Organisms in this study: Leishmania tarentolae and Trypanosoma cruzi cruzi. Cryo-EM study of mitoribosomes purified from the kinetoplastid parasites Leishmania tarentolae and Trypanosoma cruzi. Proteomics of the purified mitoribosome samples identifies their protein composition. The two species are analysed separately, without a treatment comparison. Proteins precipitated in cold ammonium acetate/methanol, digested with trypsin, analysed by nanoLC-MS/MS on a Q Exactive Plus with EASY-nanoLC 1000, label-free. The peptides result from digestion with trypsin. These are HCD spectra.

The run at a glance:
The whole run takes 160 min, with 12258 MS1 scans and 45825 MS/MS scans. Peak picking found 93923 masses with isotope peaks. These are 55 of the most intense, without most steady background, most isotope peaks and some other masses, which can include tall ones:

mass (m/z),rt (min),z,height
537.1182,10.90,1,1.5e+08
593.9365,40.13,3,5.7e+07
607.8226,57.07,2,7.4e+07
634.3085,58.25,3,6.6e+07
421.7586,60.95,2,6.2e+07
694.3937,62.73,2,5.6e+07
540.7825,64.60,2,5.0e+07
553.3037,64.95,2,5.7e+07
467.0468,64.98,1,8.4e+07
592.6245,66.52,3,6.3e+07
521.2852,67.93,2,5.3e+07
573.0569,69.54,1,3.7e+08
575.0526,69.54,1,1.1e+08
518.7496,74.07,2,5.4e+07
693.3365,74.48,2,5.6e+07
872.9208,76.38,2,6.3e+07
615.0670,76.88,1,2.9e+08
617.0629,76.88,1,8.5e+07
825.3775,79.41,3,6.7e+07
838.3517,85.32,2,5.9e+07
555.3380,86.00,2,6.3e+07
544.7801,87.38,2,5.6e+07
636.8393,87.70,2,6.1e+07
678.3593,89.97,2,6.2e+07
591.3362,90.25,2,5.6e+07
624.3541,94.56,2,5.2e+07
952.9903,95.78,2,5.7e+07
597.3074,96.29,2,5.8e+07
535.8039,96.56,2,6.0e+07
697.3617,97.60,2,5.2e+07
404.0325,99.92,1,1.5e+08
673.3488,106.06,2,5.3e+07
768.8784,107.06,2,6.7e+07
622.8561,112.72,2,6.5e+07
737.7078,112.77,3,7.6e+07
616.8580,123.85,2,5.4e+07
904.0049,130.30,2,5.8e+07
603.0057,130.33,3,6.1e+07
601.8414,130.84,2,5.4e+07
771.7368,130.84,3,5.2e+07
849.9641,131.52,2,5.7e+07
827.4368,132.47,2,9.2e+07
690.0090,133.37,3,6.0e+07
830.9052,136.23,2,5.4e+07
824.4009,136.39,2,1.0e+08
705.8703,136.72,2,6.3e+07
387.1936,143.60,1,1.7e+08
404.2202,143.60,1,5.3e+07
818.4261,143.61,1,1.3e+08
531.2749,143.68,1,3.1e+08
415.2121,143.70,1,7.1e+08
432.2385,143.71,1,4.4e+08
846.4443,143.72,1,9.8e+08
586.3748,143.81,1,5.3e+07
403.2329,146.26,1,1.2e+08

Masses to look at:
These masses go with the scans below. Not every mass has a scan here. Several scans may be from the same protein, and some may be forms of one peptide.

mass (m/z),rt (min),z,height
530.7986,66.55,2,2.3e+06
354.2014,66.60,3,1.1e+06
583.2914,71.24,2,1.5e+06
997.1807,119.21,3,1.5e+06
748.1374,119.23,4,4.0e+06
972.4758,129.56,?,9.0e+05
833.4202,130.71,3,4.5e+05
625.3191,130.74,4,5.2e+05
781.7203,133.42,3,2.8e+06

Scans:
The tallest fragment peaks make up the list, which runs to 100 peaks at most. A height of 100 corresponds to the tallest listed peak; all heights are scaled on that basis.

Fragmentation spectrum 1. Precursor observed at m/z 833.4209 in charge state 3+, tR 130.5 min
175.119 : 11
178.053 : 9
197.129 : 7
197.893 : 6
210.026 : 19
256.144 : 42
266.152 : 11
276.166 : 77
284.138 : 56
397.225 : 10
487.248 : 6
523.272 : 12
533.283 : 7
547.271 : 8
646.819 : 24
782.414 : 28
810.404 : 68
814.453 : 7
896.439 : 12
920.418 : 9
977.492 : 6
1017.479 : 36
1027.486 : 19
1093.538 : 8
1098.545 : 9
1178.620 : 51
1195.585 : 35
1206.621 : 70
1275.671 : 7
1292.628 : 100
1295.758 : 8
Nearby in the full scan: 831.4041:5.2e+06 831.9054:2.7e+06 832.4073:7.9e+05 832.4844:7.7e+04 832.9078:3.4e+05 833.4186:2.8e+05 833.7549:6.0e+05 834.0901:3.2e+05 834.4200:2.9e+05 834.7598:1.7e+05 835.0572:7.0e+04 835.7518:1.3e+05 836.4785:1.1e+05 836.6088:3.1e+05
Peak annotations: y1 (175.119) | VP internal (197.129) | PW-CO internal (256.144) | PPA internal (266.152) | y2 (276.166) | PW internal (284.138) | PWL internal (397.225) | b4 (487.248) | b9²⁺ (547.271) | y12²⁺ (646.819) | a7 (782.414) | b7 (810.404) | y8 (896.439) | y9 (1027.486) | b9 (1093.538) | a10 (1178.620) | y11 (1195.585) | b10 (1206.621) | y12 (1292.628)
Candidate peptides:
1. RC[Carbamidomethyl]GLHSVPWLPPAMGAYTLDTR 0.90
Source protein: SAM-dependent MTase RsmB/NOP-type domain-containing protein (LtaPh_1712800, A0A640KE08)

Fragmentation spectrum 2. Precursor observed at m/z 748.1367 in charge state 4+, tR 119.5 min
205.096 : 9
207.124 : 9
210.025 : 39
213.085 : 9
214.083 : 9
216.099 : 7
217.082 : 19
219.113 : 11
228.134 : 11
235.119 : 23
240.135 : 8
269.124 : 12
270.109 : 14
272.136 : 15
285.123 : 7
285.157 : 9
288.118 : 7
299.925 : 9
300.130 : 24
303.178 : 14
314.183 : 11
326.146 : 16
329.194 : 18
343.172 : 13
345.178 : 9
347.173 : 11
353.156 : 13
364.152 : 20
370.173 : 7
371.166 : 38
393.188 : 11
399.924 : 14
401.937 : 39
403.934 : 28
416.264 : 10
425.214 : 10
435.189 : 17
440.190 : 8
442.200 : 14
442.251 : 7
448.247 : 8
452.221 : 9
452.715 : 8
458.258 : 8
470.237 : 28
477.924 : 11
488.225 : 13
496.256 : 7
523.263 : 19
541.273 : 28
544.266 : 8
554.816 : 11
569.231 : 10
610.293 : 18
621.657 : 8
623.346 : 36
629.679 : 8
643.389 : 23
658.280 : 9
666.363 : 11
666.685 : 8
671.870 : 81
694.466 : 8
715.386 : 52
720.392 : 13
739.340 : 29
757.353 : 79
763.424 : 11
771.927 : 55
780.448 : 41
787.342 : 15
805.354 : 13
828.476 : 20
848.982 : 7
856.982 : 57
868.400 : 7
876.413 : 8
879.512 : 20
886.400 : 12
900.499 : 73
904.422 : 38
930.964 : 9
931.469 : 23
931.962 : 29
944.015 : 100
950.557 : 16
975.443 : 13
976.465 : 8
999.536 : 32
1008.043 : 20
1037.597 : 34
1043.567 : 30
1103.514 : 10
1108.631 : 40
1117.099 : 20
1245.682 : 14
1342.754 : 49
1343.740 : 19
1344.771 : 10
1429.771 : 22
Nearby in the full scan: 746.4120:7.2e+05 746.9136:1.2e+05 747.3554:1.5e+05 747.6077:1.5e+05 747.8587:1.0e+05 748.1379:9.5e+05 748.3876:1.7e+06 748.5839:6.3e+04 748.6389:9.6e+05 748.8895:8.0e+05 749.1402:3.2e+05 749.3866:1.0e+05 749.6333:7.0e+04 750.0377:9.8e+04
Peak annotations: PH-CO internal (207.124) | QS internal (216.099) | SE internal (217.082) | FA internal (219.113) | b3 (228.134) | PH internal (235.119) | ASE-H2O internal (270.109) | b4 (285.157) | ASE internal (288.118) | y2 (303.178) | SSGL internal (345.178) | FAQ internal (347.173) | SEF internal (364.152) | SPHA internal (393.188) | y3 (416.264) | ASEF internal (435.189) | y12³⁺ (448.247) | b7-H2O (452.221) | b7 (470.237) | b8-H2O (523.263) | b8 (541.273) | y10²⁺ (554.816) | b9-H2O (610.293) | y11²⁺ (623.346) | y18³⁺ (629.679) | y5 (643.389) | y12²⁺ (671.870) | y13²⁺ (715.386) | b10-H2O (739.340) | b10 (757.353) | y6-NH3 (763.424) | y14²⁺ (771.927) | y6 (780.448) | y15²⁺ (828.476) | y16²⁺ (856.982) | y7 (879.512) | b11-H2O (886.400) | y17²⁺ (900.499) | b11 (904.422) | y18²⁺ (944.015) | y8 (950.557) | b12 (975.443) | y19-NH3²⁺ (999.536) | y19²⁺ (1008.043) | y9 (1037.597) | y20²⁺ (1043.567) | b13 (1103.514) | y10 (1108.631) | y21²⁺ (1117.099) | y11 (1245.682) | y12 (1342.754) | y13 (1429.771)
Candidate peptides:
1. VAGGGGAASEFAQSSGLLSPHASAVHNLLQR 0.99
Source protein: SAM-dependent MTase RsmB/NOP-type domain-containing protein (LtaPh_1712800, A0A640KE08)

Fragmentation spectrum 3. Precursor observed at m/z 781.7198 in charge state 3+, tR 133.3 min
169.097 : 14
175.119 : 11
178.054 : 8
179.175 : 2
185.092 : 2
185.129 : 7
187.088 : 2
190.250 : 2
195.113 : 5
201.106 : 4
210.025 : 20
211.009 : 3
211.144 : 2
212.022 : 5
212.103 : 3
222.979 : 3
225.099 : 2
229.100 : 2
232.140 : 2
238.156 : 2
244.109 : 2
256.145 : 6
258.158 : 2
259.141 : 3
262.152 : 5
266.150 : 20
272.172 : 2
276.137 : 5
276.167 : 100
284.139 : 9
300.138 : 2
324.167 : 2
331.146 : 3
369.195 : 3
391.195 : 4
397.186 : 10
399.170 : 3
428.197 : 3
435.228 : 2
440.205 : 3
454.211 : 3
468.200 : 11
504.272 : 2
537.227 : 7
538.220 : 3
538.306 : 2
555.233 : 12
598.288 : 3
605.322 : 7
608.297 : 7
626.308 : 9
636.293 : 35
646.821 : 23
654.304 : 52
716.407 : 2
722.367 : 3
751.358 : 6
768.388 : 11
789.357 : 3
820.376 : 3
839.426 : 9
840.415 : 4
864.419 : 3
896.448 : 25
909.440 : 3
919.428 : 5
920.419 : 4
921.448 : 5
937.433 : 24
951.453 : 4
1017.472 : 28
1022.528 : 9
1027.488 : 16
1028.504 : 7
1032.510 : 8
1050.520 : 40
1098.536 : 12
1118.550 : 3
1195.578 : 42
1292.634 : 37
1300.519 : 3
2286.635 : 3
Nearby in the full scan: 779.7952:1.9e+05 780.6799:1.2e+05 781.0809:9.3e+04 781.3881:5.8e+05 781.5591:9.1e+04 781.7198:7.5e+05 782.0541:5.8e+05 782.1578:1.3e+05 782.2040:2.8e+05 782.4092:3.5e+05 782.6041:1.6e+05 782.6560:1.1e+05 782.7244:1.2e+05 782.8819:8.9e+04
Peak annotations: PA internal (169.097) | y1 (175.119) | PP internal (195.113) | LP internal (211.144) | HS internal (225.099) | PW-CO internal (256.145) | y2-H2O (258.158) | y2-NH3 (259.141) | PPA internal (266.150) | y2 (276.167) | PW internal (284.139) | PAM internal (300.138) | HSV internal (324.167) | b3 (331.146) | y3 (391.195) | PAMGA internal (428.197) | a4 (440.205) | PPAMG internal (454.211) | b4 (468.200) | y4 (504.272) | b5-H2O (537.227) | b5 (555.233) | y11²⁺ (598.288) | y5 (605.322) | a6 (626.308) | b6-H2O (636.293) | y12²⁺ (646.821) | b6 (654.304) | b7 (751.358) | y6 (768.388) | y7 (839.426) | y8 (896.448) | a8 (909.440) | b8-H2O (919.428) | b8 (937.433) | a9 (1022.528) | y9 (1027.488) | b9-H2O (1032.510) | b9 (1050.520) | y10 (1098.536) | y11 (1195.578) | y12 (1292.634)
Candidate peptides:
1. C[Carbamidomethyl]GLHSVPWLPPAMGAYTLDTR as its M+1 isotope 0.99
Source protein: SAM-dependent MTase RsmB/NOP-type domain-containing protein (LtaPh_1712800, A0A640KE08)

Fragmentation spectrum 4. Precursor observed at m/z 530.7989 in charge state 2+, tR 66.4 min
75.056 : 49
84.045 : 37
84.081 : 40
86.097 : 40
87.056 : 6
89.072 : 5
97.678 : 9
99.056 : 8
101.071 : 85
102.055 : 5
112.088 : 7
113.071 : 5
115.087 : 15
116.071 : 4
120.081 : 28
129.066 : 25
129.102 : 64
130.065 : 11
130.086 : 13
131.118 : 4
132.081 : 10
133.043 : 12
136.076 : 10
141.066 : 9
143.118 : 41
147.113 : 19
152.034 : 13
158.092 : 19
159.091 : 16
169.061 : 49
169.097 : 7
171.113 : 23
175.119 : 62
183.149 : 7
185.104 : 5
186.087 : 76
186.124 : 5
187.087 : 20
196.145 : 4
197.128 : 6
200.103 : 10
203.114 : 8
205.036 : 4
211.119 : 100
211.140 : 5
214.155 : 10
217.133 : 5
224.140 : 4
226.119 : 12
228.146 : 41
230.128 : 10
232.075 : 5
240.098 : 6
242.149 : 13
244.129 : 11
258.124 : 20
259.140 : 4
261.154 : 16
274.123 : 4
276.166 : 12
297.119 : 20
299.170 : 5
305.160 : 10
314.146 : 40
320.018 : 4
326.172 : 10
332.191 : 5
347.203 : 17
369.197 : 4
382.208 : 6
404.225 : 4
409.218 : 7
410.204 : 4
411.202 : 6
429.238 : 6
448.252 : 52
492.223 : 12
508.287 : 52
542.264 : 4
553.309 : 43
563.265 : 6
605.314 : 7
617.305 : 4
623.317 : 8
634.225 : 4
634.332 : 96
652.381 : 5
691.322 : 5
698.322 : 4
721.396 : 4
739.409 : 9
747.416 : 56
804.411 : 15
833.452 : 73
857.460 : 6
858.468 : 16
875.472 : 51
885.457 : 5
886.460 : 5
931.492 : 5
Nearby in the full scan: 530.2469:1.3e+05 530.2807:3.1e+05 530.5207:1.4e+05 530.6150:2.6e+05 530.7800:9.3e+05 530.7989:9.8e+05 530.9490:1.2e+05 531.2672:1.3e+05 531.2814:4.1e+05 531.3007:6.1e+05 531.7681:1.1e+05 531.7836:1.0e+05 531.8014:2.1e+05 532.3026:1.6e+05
Peak annotations: imm. L/I (86.097) | imm. R-NH3 (112.088) | imm. F (120.081) | y1-NH3 (158.092) | y1 (175.119) | b2-NH3 (211.119) | b2 (228.146) | y2-NH3 (305.160) | PLD internal (326.172) | y3 (409.218) | y4 (508.287) | b5 (553.309) | y5 (623.317) | b6 (652.381) | b7-H2O (721.396) | b7 (739.409) | y7 (833.452)
Candidate peptides:
1. ARPLDVSFR 0.99
Source protein: SAM-dependent MTase RsmB/NOP-type domain-containing protein (LtaPh_1712800, A0A640KE08)
Another precursor seems to contribute: GQQLWTATR [z=2] - b2 (186.087) | y2 (276.166) | b3 (314.146) | y3 (347.203) | y4 (448.252) | y5 (634.332) | y6 (747.416) | y7 (875.472)

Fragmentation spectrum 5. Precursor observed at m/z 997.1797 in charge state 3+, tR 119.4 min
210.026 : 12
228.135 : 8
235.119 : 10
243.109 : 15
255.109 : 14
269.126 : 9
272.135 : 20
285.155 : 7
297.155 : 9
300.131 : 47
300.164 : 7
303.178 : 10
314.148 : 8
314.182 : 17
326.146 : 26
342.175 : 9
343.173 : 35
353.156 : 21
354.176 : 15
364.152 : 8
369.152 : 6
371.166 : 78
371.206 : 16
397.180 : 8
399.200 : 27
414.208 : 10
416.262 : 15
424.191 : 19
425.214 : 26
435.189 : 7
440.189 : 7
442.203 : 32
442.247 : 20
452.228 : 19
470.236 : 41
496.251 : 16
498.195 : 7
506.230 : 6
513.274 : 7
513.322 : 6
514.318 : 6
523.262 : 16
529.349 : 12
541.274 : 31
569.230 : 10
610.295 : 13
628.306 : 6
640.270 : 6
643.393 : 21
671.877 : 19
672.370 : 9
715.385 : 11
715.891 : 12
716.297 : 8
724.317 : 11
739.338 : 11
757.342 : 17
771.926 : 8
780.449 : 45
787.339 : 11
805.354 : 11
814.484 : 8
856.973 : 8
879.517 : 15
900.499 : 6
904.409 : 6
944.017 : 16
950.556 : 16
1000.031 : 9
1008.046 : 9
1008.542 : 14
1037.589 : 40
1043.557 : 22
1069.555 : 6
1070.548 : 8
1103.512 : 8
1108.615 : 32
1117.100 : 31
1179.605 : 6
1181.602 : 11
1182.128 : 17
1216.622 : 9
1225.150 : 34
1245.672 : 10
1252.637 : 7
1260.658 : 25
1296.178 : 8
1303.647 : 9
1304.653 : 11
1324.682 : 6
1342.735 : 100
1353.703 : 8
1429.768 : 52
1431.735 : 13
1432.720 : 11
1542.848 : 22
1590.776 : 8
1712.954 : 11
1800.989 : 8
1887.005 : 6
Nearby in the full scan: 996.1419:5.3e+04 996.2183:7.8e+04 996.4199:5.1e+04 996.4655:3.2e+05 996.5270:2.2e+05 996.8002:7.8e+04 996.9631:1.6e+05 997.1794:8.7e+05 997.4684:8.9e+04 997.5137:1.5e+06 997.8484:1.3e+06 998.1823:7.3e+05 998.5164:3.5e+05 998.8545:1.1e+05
Same neutral mass as scan 2, at another charge and at about the same time. Recurring here: that scan's y13²⁺, y14²⁺, y16²⁺, y17²⁺, y18²⁺, y19²⁺, y20²⁺ and y21²⁺.
Peak annotations: b3 (228.135) | PH internal (235.119) | AGGG internal (243.109) | b4 (285.155) | y2 (303.178) | a5 (314.182) | b5 (342.175) | SEF internal (364.152) | a6 (371.206) | b6 (399.200) | y3 (416.262) | ASEF internal (435.189) | b7-H2O (452.228) | b7 (470.236) | b8-H2O (523.262) | y4 (529.349) | b8 (541.274) | b9-H2O (610.295) | b9 (628.306) | y5 (643.393) | y12²⁺ (671.877) | y13²⁺ (715.385) | y13²⁺ 13C (715.891) | b10-H2O (739.338) | b10 (757.342) | y14²⁺ (771.926) | y6 (780.449) | y16²⁺ (856.973) | y7 (879.517) | y17²⁺ (900.499) | b11 (904.409) | y18²⁺ (944.017) | y8 (950.556) | y19²⁺ (1008.046) | y19²⁺ 13C (1008.542) | y9 (1037.589) | y20²⁺ (1043.557) | b13 (1103.512) | y10 (1108.615) | y21²⁺ (1117.100) | y22²⁺ (1181.602) | y23-NH3²⁺ (1216.622) | y23²⁺ (1225.150) | y11 (1245.672) | y24²⁺ (1260.658) | y25²⁺ (1296.178) | y26²⁺ (1324.682) | y12 (1342.735) | y13 (1429.768) | y14 (1542.848) | y16 (1712.954) | y18 (1887.005)
Candidate peptides:
1. VAGGGGAASEFAQSSGLLSPHASAVHNLLQR 0.99
Source protein: SAM-dependent MTase RsmB/NOP-type domain-containing protein (LtaPh_1712800, A0A640KE08)

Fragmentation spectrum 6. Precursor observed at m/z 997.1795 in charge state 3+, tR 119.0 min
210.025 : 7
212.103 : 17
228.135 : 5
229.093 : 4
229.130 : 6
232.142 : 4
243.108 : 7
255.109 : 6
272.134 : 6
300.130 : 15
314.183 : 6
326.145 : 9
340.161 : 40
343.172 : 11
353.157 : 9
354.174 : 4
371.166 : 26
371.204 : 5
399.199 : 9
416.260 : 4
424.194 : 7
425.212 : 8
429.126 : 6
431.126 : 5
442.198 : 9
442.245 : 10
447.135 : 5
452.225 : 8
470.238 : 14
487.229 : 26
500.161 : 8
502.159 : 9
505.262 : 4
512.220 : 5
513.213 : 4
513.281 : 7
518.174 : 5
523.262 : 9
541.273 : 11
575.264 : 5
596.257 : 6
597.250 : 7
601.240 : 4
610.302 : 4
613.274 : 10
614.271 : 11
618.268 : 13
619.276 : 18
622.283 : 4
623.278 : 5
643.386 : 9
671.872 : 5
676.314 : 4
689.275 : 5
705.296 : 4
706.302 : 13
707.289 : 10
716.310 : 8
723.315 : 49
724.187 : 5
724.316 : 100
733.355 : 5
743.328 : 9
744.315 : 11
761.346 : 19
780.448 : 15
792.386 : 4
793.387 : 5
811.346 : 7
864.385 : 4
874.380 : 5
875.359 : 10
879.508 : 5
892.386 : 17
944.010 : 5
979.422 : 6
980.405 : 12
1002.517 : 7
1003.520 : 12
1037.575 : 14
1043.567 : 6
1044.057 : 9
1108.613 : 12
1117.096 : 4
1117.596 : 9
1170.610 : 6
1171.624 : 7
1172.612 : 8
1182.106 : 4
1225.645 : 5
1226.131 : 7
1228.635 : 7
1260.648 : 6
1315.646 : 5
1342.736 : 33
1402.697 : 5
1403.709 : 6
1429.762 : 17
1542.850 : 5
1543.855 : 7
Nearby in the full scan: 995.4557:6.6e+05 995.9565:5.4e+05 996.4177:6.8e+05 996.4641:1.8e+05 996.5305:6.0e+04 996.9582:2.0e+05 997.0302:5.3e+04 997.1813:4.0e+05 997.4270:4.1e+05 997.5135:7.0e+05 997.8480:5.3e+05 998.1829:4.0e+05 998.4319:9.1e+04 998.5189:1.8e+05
Same precursor as scan 5 and at about the same time. Shared peaks include scan 5's y12, y12²⁺, y13, y14, y18²⁺, y20²⁺, y21²⁺ and y24²⁺.
Peak annotations: b3 (228.135) | GGGG internal (229.093) | AGGG internal (243.108) | a6 (371.204) | b6 (399.199) | y3 (416.260) | b7-H2O (452.225) | b7 (470.238) | a8 (513.281) | b8-H2O (523.262) | b8 (541.273) | b9-H2O (610.302) | y5 (643.386) | y12²⁺ (671.872) | y6 (780.448) | y7 (879.508) | y18²⁺ (944.010) | y9 (1037.575) | y20²⁺ (1043.567) | y10 (1108.613) | y21²⁺ (1117.096) | y21²⁺ 13C (1117.596) | y22-H2O²⁺ (1172.612) | y11-NH3 (1228.635) | y24²⁺ (1260.648) | y12 (1342.736) | y13 (1429.762) | y14 (1542.850) | y14 13C (1543.855)
Candidate peptides:
1. VAGGGGAASEFAQSSGLLSPHASAVHNLLQR 0.99
Source protein: SAM-dependent MTase RsmB/NOP-type domain-containing protein (LtaPh_1712800, A0A640KE08)

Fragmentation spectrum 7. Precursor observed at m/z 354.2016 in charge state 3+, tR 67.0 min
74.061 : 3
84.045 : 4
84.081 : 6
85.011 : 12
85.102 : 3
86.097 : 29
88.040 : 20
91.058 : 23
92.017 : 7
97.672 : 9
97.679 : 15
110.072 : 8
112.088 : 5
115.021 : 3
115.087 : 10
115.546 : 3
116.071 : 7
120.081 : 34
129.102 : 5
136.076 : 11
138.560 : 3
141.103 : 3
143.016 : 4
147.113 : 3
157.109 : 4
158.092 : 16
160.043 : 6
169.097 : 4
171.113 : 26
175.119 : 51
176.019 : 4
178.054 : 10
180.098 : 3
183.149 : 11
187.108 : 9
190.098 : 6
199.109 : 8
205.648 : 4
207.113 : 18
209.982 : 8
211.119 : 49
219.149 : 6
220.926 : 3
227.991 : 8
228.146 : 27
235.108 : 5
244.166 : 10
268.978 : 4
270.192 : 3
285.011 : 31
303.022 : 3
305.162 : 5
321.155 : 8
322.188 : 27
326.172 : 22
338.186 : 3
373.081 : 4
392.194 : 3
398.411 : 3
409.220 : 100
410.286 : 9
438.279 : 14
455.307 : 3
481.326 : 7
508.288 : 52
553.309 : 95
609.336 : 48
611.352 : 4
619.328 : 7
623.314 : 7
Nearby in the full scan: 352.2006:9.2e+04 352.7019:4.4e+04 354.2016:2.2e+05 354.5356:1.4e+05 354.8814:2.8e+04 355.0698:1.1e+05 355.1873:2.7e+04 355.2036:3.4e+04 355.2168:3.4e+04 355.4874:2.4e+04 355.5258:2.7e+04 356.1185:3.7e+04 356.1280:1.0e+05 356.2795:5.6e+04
Same neutral mass as scan 4, in a different charge state. Shared peaks include scan 4's b2, b5, y1, y3, y4 and y5.
Peak annotations: imm. L/I (86.097) | imm. D (88.040) | imm. R-NH3 (112.088) | imm. F (120.081) | y1-H2O (157.109) | y1-NH3 (158.092) | VS-H2O internal (169.097) | y1 (175.119) | VS internal (187.108) | SF-CO internal (207.113) | b2-NH3 (211.119) | b2 (228.146) | SF internal (235.108) | y2-NH3 (305.162) | y2 (322.188) | PLD internal (326.172) | y3-NH3 (392.194) | y3 (409.220) | a4 (410.286) | b4 (438.279) | y4 (508.288) | b5 (553.309) | y5 (623.314)
Candidate peptides:
1. ARPLDVSFR 0.99
Source protein: SAM-dependent MTase RsmB/NOP-type domain-containing protein (LtaPh_1712800, A0A640KE08)

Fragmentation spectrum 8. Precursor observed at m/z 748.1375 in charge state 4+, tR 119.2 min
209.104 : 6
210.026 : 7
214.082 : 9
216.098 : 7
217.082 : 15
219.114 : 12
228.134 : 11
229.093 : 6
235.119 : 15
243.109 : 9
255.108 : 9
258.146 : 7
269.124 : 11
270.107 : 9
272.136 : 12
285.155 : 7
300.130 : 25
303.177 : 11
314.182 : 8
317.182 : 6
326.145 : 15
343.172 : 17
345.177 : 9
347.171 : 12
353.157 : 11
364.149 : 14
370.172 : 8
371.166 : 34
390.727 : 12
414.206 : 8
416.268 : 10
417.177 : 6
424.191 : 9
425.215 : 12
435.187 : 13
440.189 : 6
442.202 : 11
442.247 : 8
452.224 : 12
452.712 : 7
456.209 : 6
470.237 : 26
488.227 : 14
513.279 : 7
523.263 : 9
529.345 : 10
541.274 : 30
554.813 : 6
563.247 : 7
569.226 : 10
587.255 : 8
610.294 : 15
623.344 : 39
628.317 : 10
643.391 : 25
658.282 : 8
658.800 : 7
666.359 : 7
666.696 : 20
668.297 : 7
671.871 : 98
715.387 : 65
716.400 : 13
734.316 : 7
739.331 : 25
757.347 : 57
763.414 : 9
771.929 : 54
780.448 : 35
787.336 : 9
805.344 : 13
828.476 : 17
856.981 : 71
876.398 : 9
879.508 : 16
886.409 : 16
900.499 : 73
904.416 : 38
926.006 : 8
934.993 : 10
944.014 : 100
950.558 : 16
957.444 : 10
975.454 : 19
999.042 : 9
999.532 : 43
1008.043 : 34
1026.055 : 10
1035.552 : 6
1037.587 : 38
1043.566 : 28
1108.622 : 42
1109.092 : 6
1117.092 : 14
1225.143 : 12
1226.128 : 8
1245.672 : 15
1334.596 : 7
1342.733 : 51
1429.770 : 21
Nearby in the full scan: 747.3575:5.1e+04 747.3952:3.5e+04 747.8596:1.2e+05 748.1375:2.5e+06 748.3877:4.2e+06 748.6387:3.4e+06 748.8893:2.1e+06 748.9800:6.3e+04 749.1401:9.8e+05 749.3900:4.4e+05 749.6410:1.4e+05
Same precursor as scan 2 and at about the same time. Shared peaks include scan 2's y14²⁺, y15²⁺, y16²⁺, y17²⁺, y18²⁺, y19²⁺, y20²⁺ and y21²⁺.
Peak annotations: HA internal (209.104) | QS internal (216.098) | SE internal (217.082) | FA internal (219.114) | b3 (228.134) | GGGG internal (229.093) | PH internal (235.119) | AGGG internal (243.109) | SGL internal (258.146) | b4 (285.155) | y2 (303.177) | SSGL internal (345.177) | FAQ internal (347.171) | SEF internal (364.149) | y6²⁺ (390.727) | ASEF internal (435.187) | b7-H2O (452.224) | b7 (470.237) | a8 (513.279) | b8-H2O (523.263) | y4 (529.345) | b8 (541.274) | y10²⁺ (554.813) | b9-H2O (610.294) | y11²⁺ (623.344) | y5 (643.391) | y12²⁺ (671.871) | y13²⁺ (715.387) | b10-H2O (739.331) | b10 (757.347) | y6-NH3 (763.414) | y14²⁺ (771.929) | y6 (780.448) | y15²⁺ (828.476) | y16²⁺ (856.981) | y7 (879.508) | b11-H2O (886.409) | y17²⁺ (900.499) | b11 (904.416) | y18²⁺ (944.014) | y8 (950.558) | b12-H2O (957.444) | b12 (975.454) | y19-H2O²⁺ (999.042) | y19-NH3²⁺ (999.532) | y19²⁺ (1008.043) | y9 (1037.587) | y20²⁺ (1043.566) | y10 (1108.622) | y21²⁺ (1117.092) | y23²⁺ (1225.143) | y11 (1245.672) | b16 (1334.596) | y12 (1342.733) | y13 (1429.770)
Candidate peptides:
1. VAGGGGAASEFAQSSGLLSPHASAVHNLLQR 0.99
Source protein: SAM-dependent MTase RsmB/NOP-type domain-containing protein (LtaPh_1712800, A0A640KE08)

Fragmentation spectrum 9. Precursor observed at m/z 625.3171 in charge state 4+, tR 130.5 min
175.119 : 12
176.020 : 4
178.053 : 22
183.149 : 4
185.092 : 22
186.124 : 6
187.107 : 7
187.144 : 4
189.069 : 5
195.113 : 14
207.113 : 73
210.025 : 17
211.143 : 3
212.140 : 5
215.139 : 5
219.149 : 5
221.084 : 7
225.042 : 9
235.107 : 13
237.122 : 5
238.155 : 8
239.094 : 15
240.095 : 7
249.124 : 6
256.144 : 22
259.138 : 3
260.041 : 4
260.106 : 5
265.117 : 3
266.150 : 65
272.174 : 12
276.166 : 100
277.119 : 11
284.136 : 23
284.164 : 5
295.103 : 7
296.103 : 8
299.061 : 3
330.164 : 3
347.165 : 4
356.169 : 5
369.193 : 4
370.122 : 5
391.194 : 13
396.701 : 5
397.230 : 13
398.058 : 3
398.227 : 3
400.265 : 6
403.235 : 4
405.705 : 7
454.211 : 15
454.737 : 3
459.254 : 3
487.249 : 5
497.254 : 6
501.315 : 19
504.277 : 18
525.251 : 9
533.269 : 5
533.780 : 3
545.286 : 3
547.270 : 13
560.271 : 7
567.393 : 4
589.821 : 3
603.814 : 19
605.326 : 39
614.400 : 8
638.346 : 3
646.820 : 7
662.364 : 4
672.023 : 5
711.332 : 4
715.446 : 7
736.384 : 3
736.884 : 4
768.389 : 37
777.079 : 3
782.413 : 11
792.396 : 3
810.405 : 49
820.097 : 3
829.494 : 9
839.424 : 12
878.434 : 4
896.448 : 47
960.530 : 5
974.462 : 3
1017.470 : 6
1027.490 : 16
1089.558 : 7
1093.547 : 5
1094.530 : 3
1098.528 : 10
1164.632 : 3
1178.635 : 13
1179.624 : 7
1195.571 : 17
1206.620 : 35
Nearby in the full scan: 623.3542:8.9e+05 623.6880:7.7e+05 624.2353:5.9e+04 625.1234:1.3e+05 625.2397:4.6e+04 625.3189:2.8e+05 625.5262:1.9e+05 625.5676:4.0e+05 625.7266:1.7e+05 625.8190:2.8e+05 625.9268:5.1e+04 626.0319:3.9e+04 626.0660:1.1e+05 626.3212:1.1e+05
Same neutral mass as scan 1, in a different charge state and at about the same time. The peaks in common include scan 1's b9²⁺, b10, y1, y2, y8, y9, y11 and y12²⁺.
Peak annotations: y1 (175.119) | LP-CO internal (183.149) | SV internal (187.107) | TL-CO internal (187.144) | MG internal (189.069) | PP internal (195.113) | LP internal (211.143) | TL internal (215.139) | YT-CO internal (237.122) | y2-NH3 (259.138) | AMG internal (260.106) | YT internal (265.117) | PPA internal (266.150) | y2 (276.166) | TLD internal (330.164) | b6-H2O²⁺ (347.165) | b6²⁺ (356.169) | y3 (391.194) | b7-H2O²⁺ (396.701) | b7²⁺ (405.705) | PPAMG internal (454.211) | b4 (487.249) | y4 (504.277) | PPAMGA internal (525.251) | b9²⁺ (547.270) | b10²⁺ (603.814) | y5 (605.326) | y12²⁺ (646.820) | PWLPPA internal (662.364) | b6 (711.332) | b13²⁺ (736.384) | b13²⁺ 13C (736.884) | y6 (768.389) | a7 (782.413) | b7-H2O (792.396) | b7 (810.405) | y7 (839.424) | y8-H2O (878.434) | y8 (896.448) | y9 (1027.490) | b9 (1093.547) | y10 (1098.528) | y11 (1195.571) | b10 (1206.620)
Candidate peptides:
1. RC[Carbamidomethyl]GLHSVPWLPPAMGAYTLDTR 0.99
Source protein: SAM-dependent MTase RsmB/NOP-type domain-containing protein (LtaPh_1712800, A0A640KE08)
Another precursor seems to contribute: SFPSVFELNSPSRWNVGKEMNTLTKPR [z=5] - b2 (235.107) | y2 (272.174) | y3 (400.265) | y4 (501.315) | y5 (614.400) | y6 (715.446) | y7 (829.494) | y8 (960.530)

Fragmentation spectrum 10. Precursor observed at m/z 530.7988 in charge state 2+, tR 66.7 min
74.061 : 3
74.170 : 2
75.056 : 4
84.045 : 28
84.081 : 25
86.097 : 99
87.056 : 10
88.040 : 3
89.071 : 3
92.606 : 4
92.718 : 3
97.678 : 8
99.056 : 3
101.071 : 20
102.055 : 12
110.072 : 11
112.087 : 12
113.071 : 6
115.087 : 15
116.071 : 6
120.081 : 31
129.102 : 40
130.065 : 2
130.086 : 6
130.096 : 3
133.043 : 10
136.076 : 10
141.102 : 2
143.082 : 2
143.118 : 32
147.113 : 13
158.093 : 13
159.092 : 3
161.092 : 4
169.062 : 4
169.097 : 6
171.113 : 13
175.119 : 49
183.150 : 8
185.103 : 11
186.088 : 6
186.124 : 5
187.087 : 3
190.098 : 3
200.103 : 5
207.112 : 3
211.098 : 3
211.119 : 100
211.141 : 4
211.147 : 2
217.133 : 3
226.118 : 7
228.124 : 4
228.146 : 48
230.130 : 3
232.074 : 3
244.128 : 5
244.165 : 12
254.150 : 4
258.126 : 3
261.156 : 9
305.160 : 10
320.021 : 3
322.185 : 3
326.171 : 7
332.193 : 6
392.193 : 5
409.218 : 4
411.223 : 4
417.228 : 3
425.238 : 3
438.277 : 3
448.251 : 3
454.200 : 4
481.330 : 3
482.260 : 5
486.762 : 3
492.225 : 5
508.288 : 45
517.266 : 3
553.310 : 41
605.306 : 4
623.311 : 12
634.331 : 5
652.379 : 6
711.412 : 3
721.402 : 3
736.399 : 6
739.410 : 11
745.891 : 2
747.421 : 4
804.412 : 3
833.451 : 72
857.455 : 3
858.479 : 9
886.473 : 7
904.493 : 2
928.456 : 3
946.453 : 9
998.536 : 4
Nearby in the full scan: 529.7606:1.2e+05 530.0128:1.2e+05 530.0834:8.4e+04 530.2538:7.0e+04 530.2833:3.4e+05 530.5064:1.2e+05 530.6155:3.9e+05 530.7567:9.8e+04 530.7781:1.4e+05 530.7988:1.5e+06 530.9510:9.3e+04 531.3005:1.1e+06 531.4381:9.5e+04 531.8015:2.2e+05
The same neutral mass as scan 7, in a different charge state and at about the same time. The peaks in common include scan 7's b2, b4, b5, y1, y2, y3, y4 and y5.
Peak annotations: imm. L/I (86.097) | imm. D (88.040) | imm. R-NH3 (112.087) | imm. F (120.081) | y1-NH3 (158.093) | y1 (175.119) | b2-NH3 (211.119) | b2 (228.146) | y2-NH3 (305.160) | y2 (322.185) | PLD internal (326.171) | y3-NH3 (392.193) | y3 (409.218) | y7²⁺ (417.228) | PLDV internal (425.238) | b4 (438.277) | y8-NH3²⁺ (486.762) | y4 (508.288) | b5 (553.310) | y5-H2O (605.306) | y5 (623.311) | b6 (652.379) | a7 (711.412) | b7-H2O (721.402) | y6 (736.399) | b7 (739.410) | y7 (833.451) | a8 (858.479) | b8 (886.473)
Candidate peptides:
1. ARPLDVSFR 0.99
Source protein: SAM-dependent MTase RsmB/NOP-type domain-containing protein (LtaPh_1712800, A0A640KE08)

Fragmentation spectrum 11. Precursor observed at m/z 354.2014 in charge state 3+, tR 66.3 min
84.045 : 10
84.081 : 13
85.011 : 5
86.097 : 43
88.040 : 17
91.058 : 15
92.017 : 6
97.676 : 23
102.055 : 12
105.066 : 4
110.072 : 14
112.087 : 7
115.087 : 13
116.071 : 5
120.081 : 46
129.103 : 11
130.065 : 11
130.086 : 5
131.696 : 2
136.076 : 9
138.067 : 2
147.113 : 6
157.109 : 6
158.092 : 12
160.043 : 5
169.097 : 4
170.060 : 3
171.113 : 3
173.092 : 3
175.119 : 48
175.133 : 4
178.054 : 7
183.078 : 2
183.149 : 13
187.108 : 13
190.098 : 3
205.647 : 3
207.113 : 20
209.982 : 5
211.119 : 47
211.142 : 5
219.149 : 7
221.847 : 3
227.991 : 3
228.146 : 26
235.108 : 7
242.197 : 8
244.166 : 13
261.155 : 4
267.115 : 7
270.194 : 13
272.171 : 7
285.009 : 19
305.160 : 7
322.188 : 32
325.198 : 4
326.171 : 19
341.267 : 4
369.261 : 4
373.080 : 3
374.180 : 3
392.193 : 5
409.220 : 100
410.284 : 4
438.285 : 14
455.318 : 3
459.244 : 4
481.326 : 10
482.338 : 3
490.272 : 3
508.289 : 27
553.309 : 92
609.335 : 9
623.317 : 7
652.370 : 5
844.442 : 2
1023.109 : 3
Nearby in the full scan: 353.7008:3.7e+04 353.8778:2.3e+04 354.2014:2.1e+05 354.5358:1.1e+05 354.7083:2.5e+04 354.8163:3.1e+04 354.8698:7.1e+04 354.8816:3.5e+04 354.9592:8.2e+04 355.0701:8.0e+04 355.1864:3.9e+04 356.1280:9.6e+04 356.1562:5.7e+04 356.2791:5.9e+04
The same precursor as scan 7. The peaks in common include that scan's b2, b4, b5, y1, y2, y3, y4 and y5.
Peak annotations: imm. L/I (86.097) | imm. D (88.040) | imm. R-NH3 (112.087) | imm. F (120.081) | y1-H2O (157.109) | y1-NH3 (158.092) | VS-H2O internal (169.097) | y1 (175.119) | VS internal (187.108) | SF-CO internal (207.113) | b2-NH3 (211.119) | b2 (228.146) | SF internal (235.108) | y2-NH3 (305.160) | y2 (322.188) | b3 (325.198) | PLD internal (326.171) | y3-NH3 (392.193) | y3 (409.220) | b4 (438.285) | y4 (508.289) | b5 (553.309) | y5 (623.317)
Candidate peptides:
1. ARPLDVSFR 0.99
Source protein: SAM-dependent MTase RsmB/NOP-type domain-containing protein (LtaPh_1712800, A0A640KE08)

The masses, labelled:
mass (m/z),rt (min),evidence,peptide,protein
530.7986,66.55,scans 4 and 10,ARPLDVSFR,SAM-dependent MTase RsmB/NOP-type domain-containing protein (A0A640KE08)
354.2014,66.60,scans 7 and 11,ARPLDVSFR,SAM-dependent MTase RsmB/NOP-type domain-containing protein (A0A640KE08)
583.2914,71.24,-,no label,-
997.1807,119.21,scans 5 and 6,VAGGGGAASEFAQSSGLLSPHASAVHNLLQR,SAM-dependent MTase RsmB/NOP-type domain-containing protein (A0A640KE08)
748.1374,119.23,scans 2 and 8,VAGGGGAASEFAQSSGLLSPHASAVHNLLQR,SAM-dependent MTase RsmB/NOP-type domain-containing protein (A0A640KE08)
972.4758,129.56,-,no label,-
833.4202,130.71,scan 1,RC[Carbamidomethyl]GLHSVPWLPPAMGAYTLDTR,SAM-dependent MTase RsmB/NOP-type domain-containing protein (A0A640KE08)
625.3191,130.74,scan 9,RC[Carbamidomethyl]GLHSVPWLPPAMGAYTLDTR,SAM-dependent MTase RsmB/NOP-type domain-containing protein (A0A640KE08)
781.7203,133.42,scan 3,C[Carbamidomethyl]GLHSVPWLPPAMGAYTLDTR as its M+1 isotope,SAM-dependent MTase RsmB/NOP-type domain-containing protein (A0A640KE08)

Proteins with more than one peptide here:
- Scans 1, 2, 3, 4, 5, 6, 7, 8, 9, 10 and 11: 4 peptides of SAM-dependent MTase RsmB/NOP-type domain-containing protein (LtaPh_1712800, A0A640KE08). These scans cover residues 299-360 of its 1172 residues.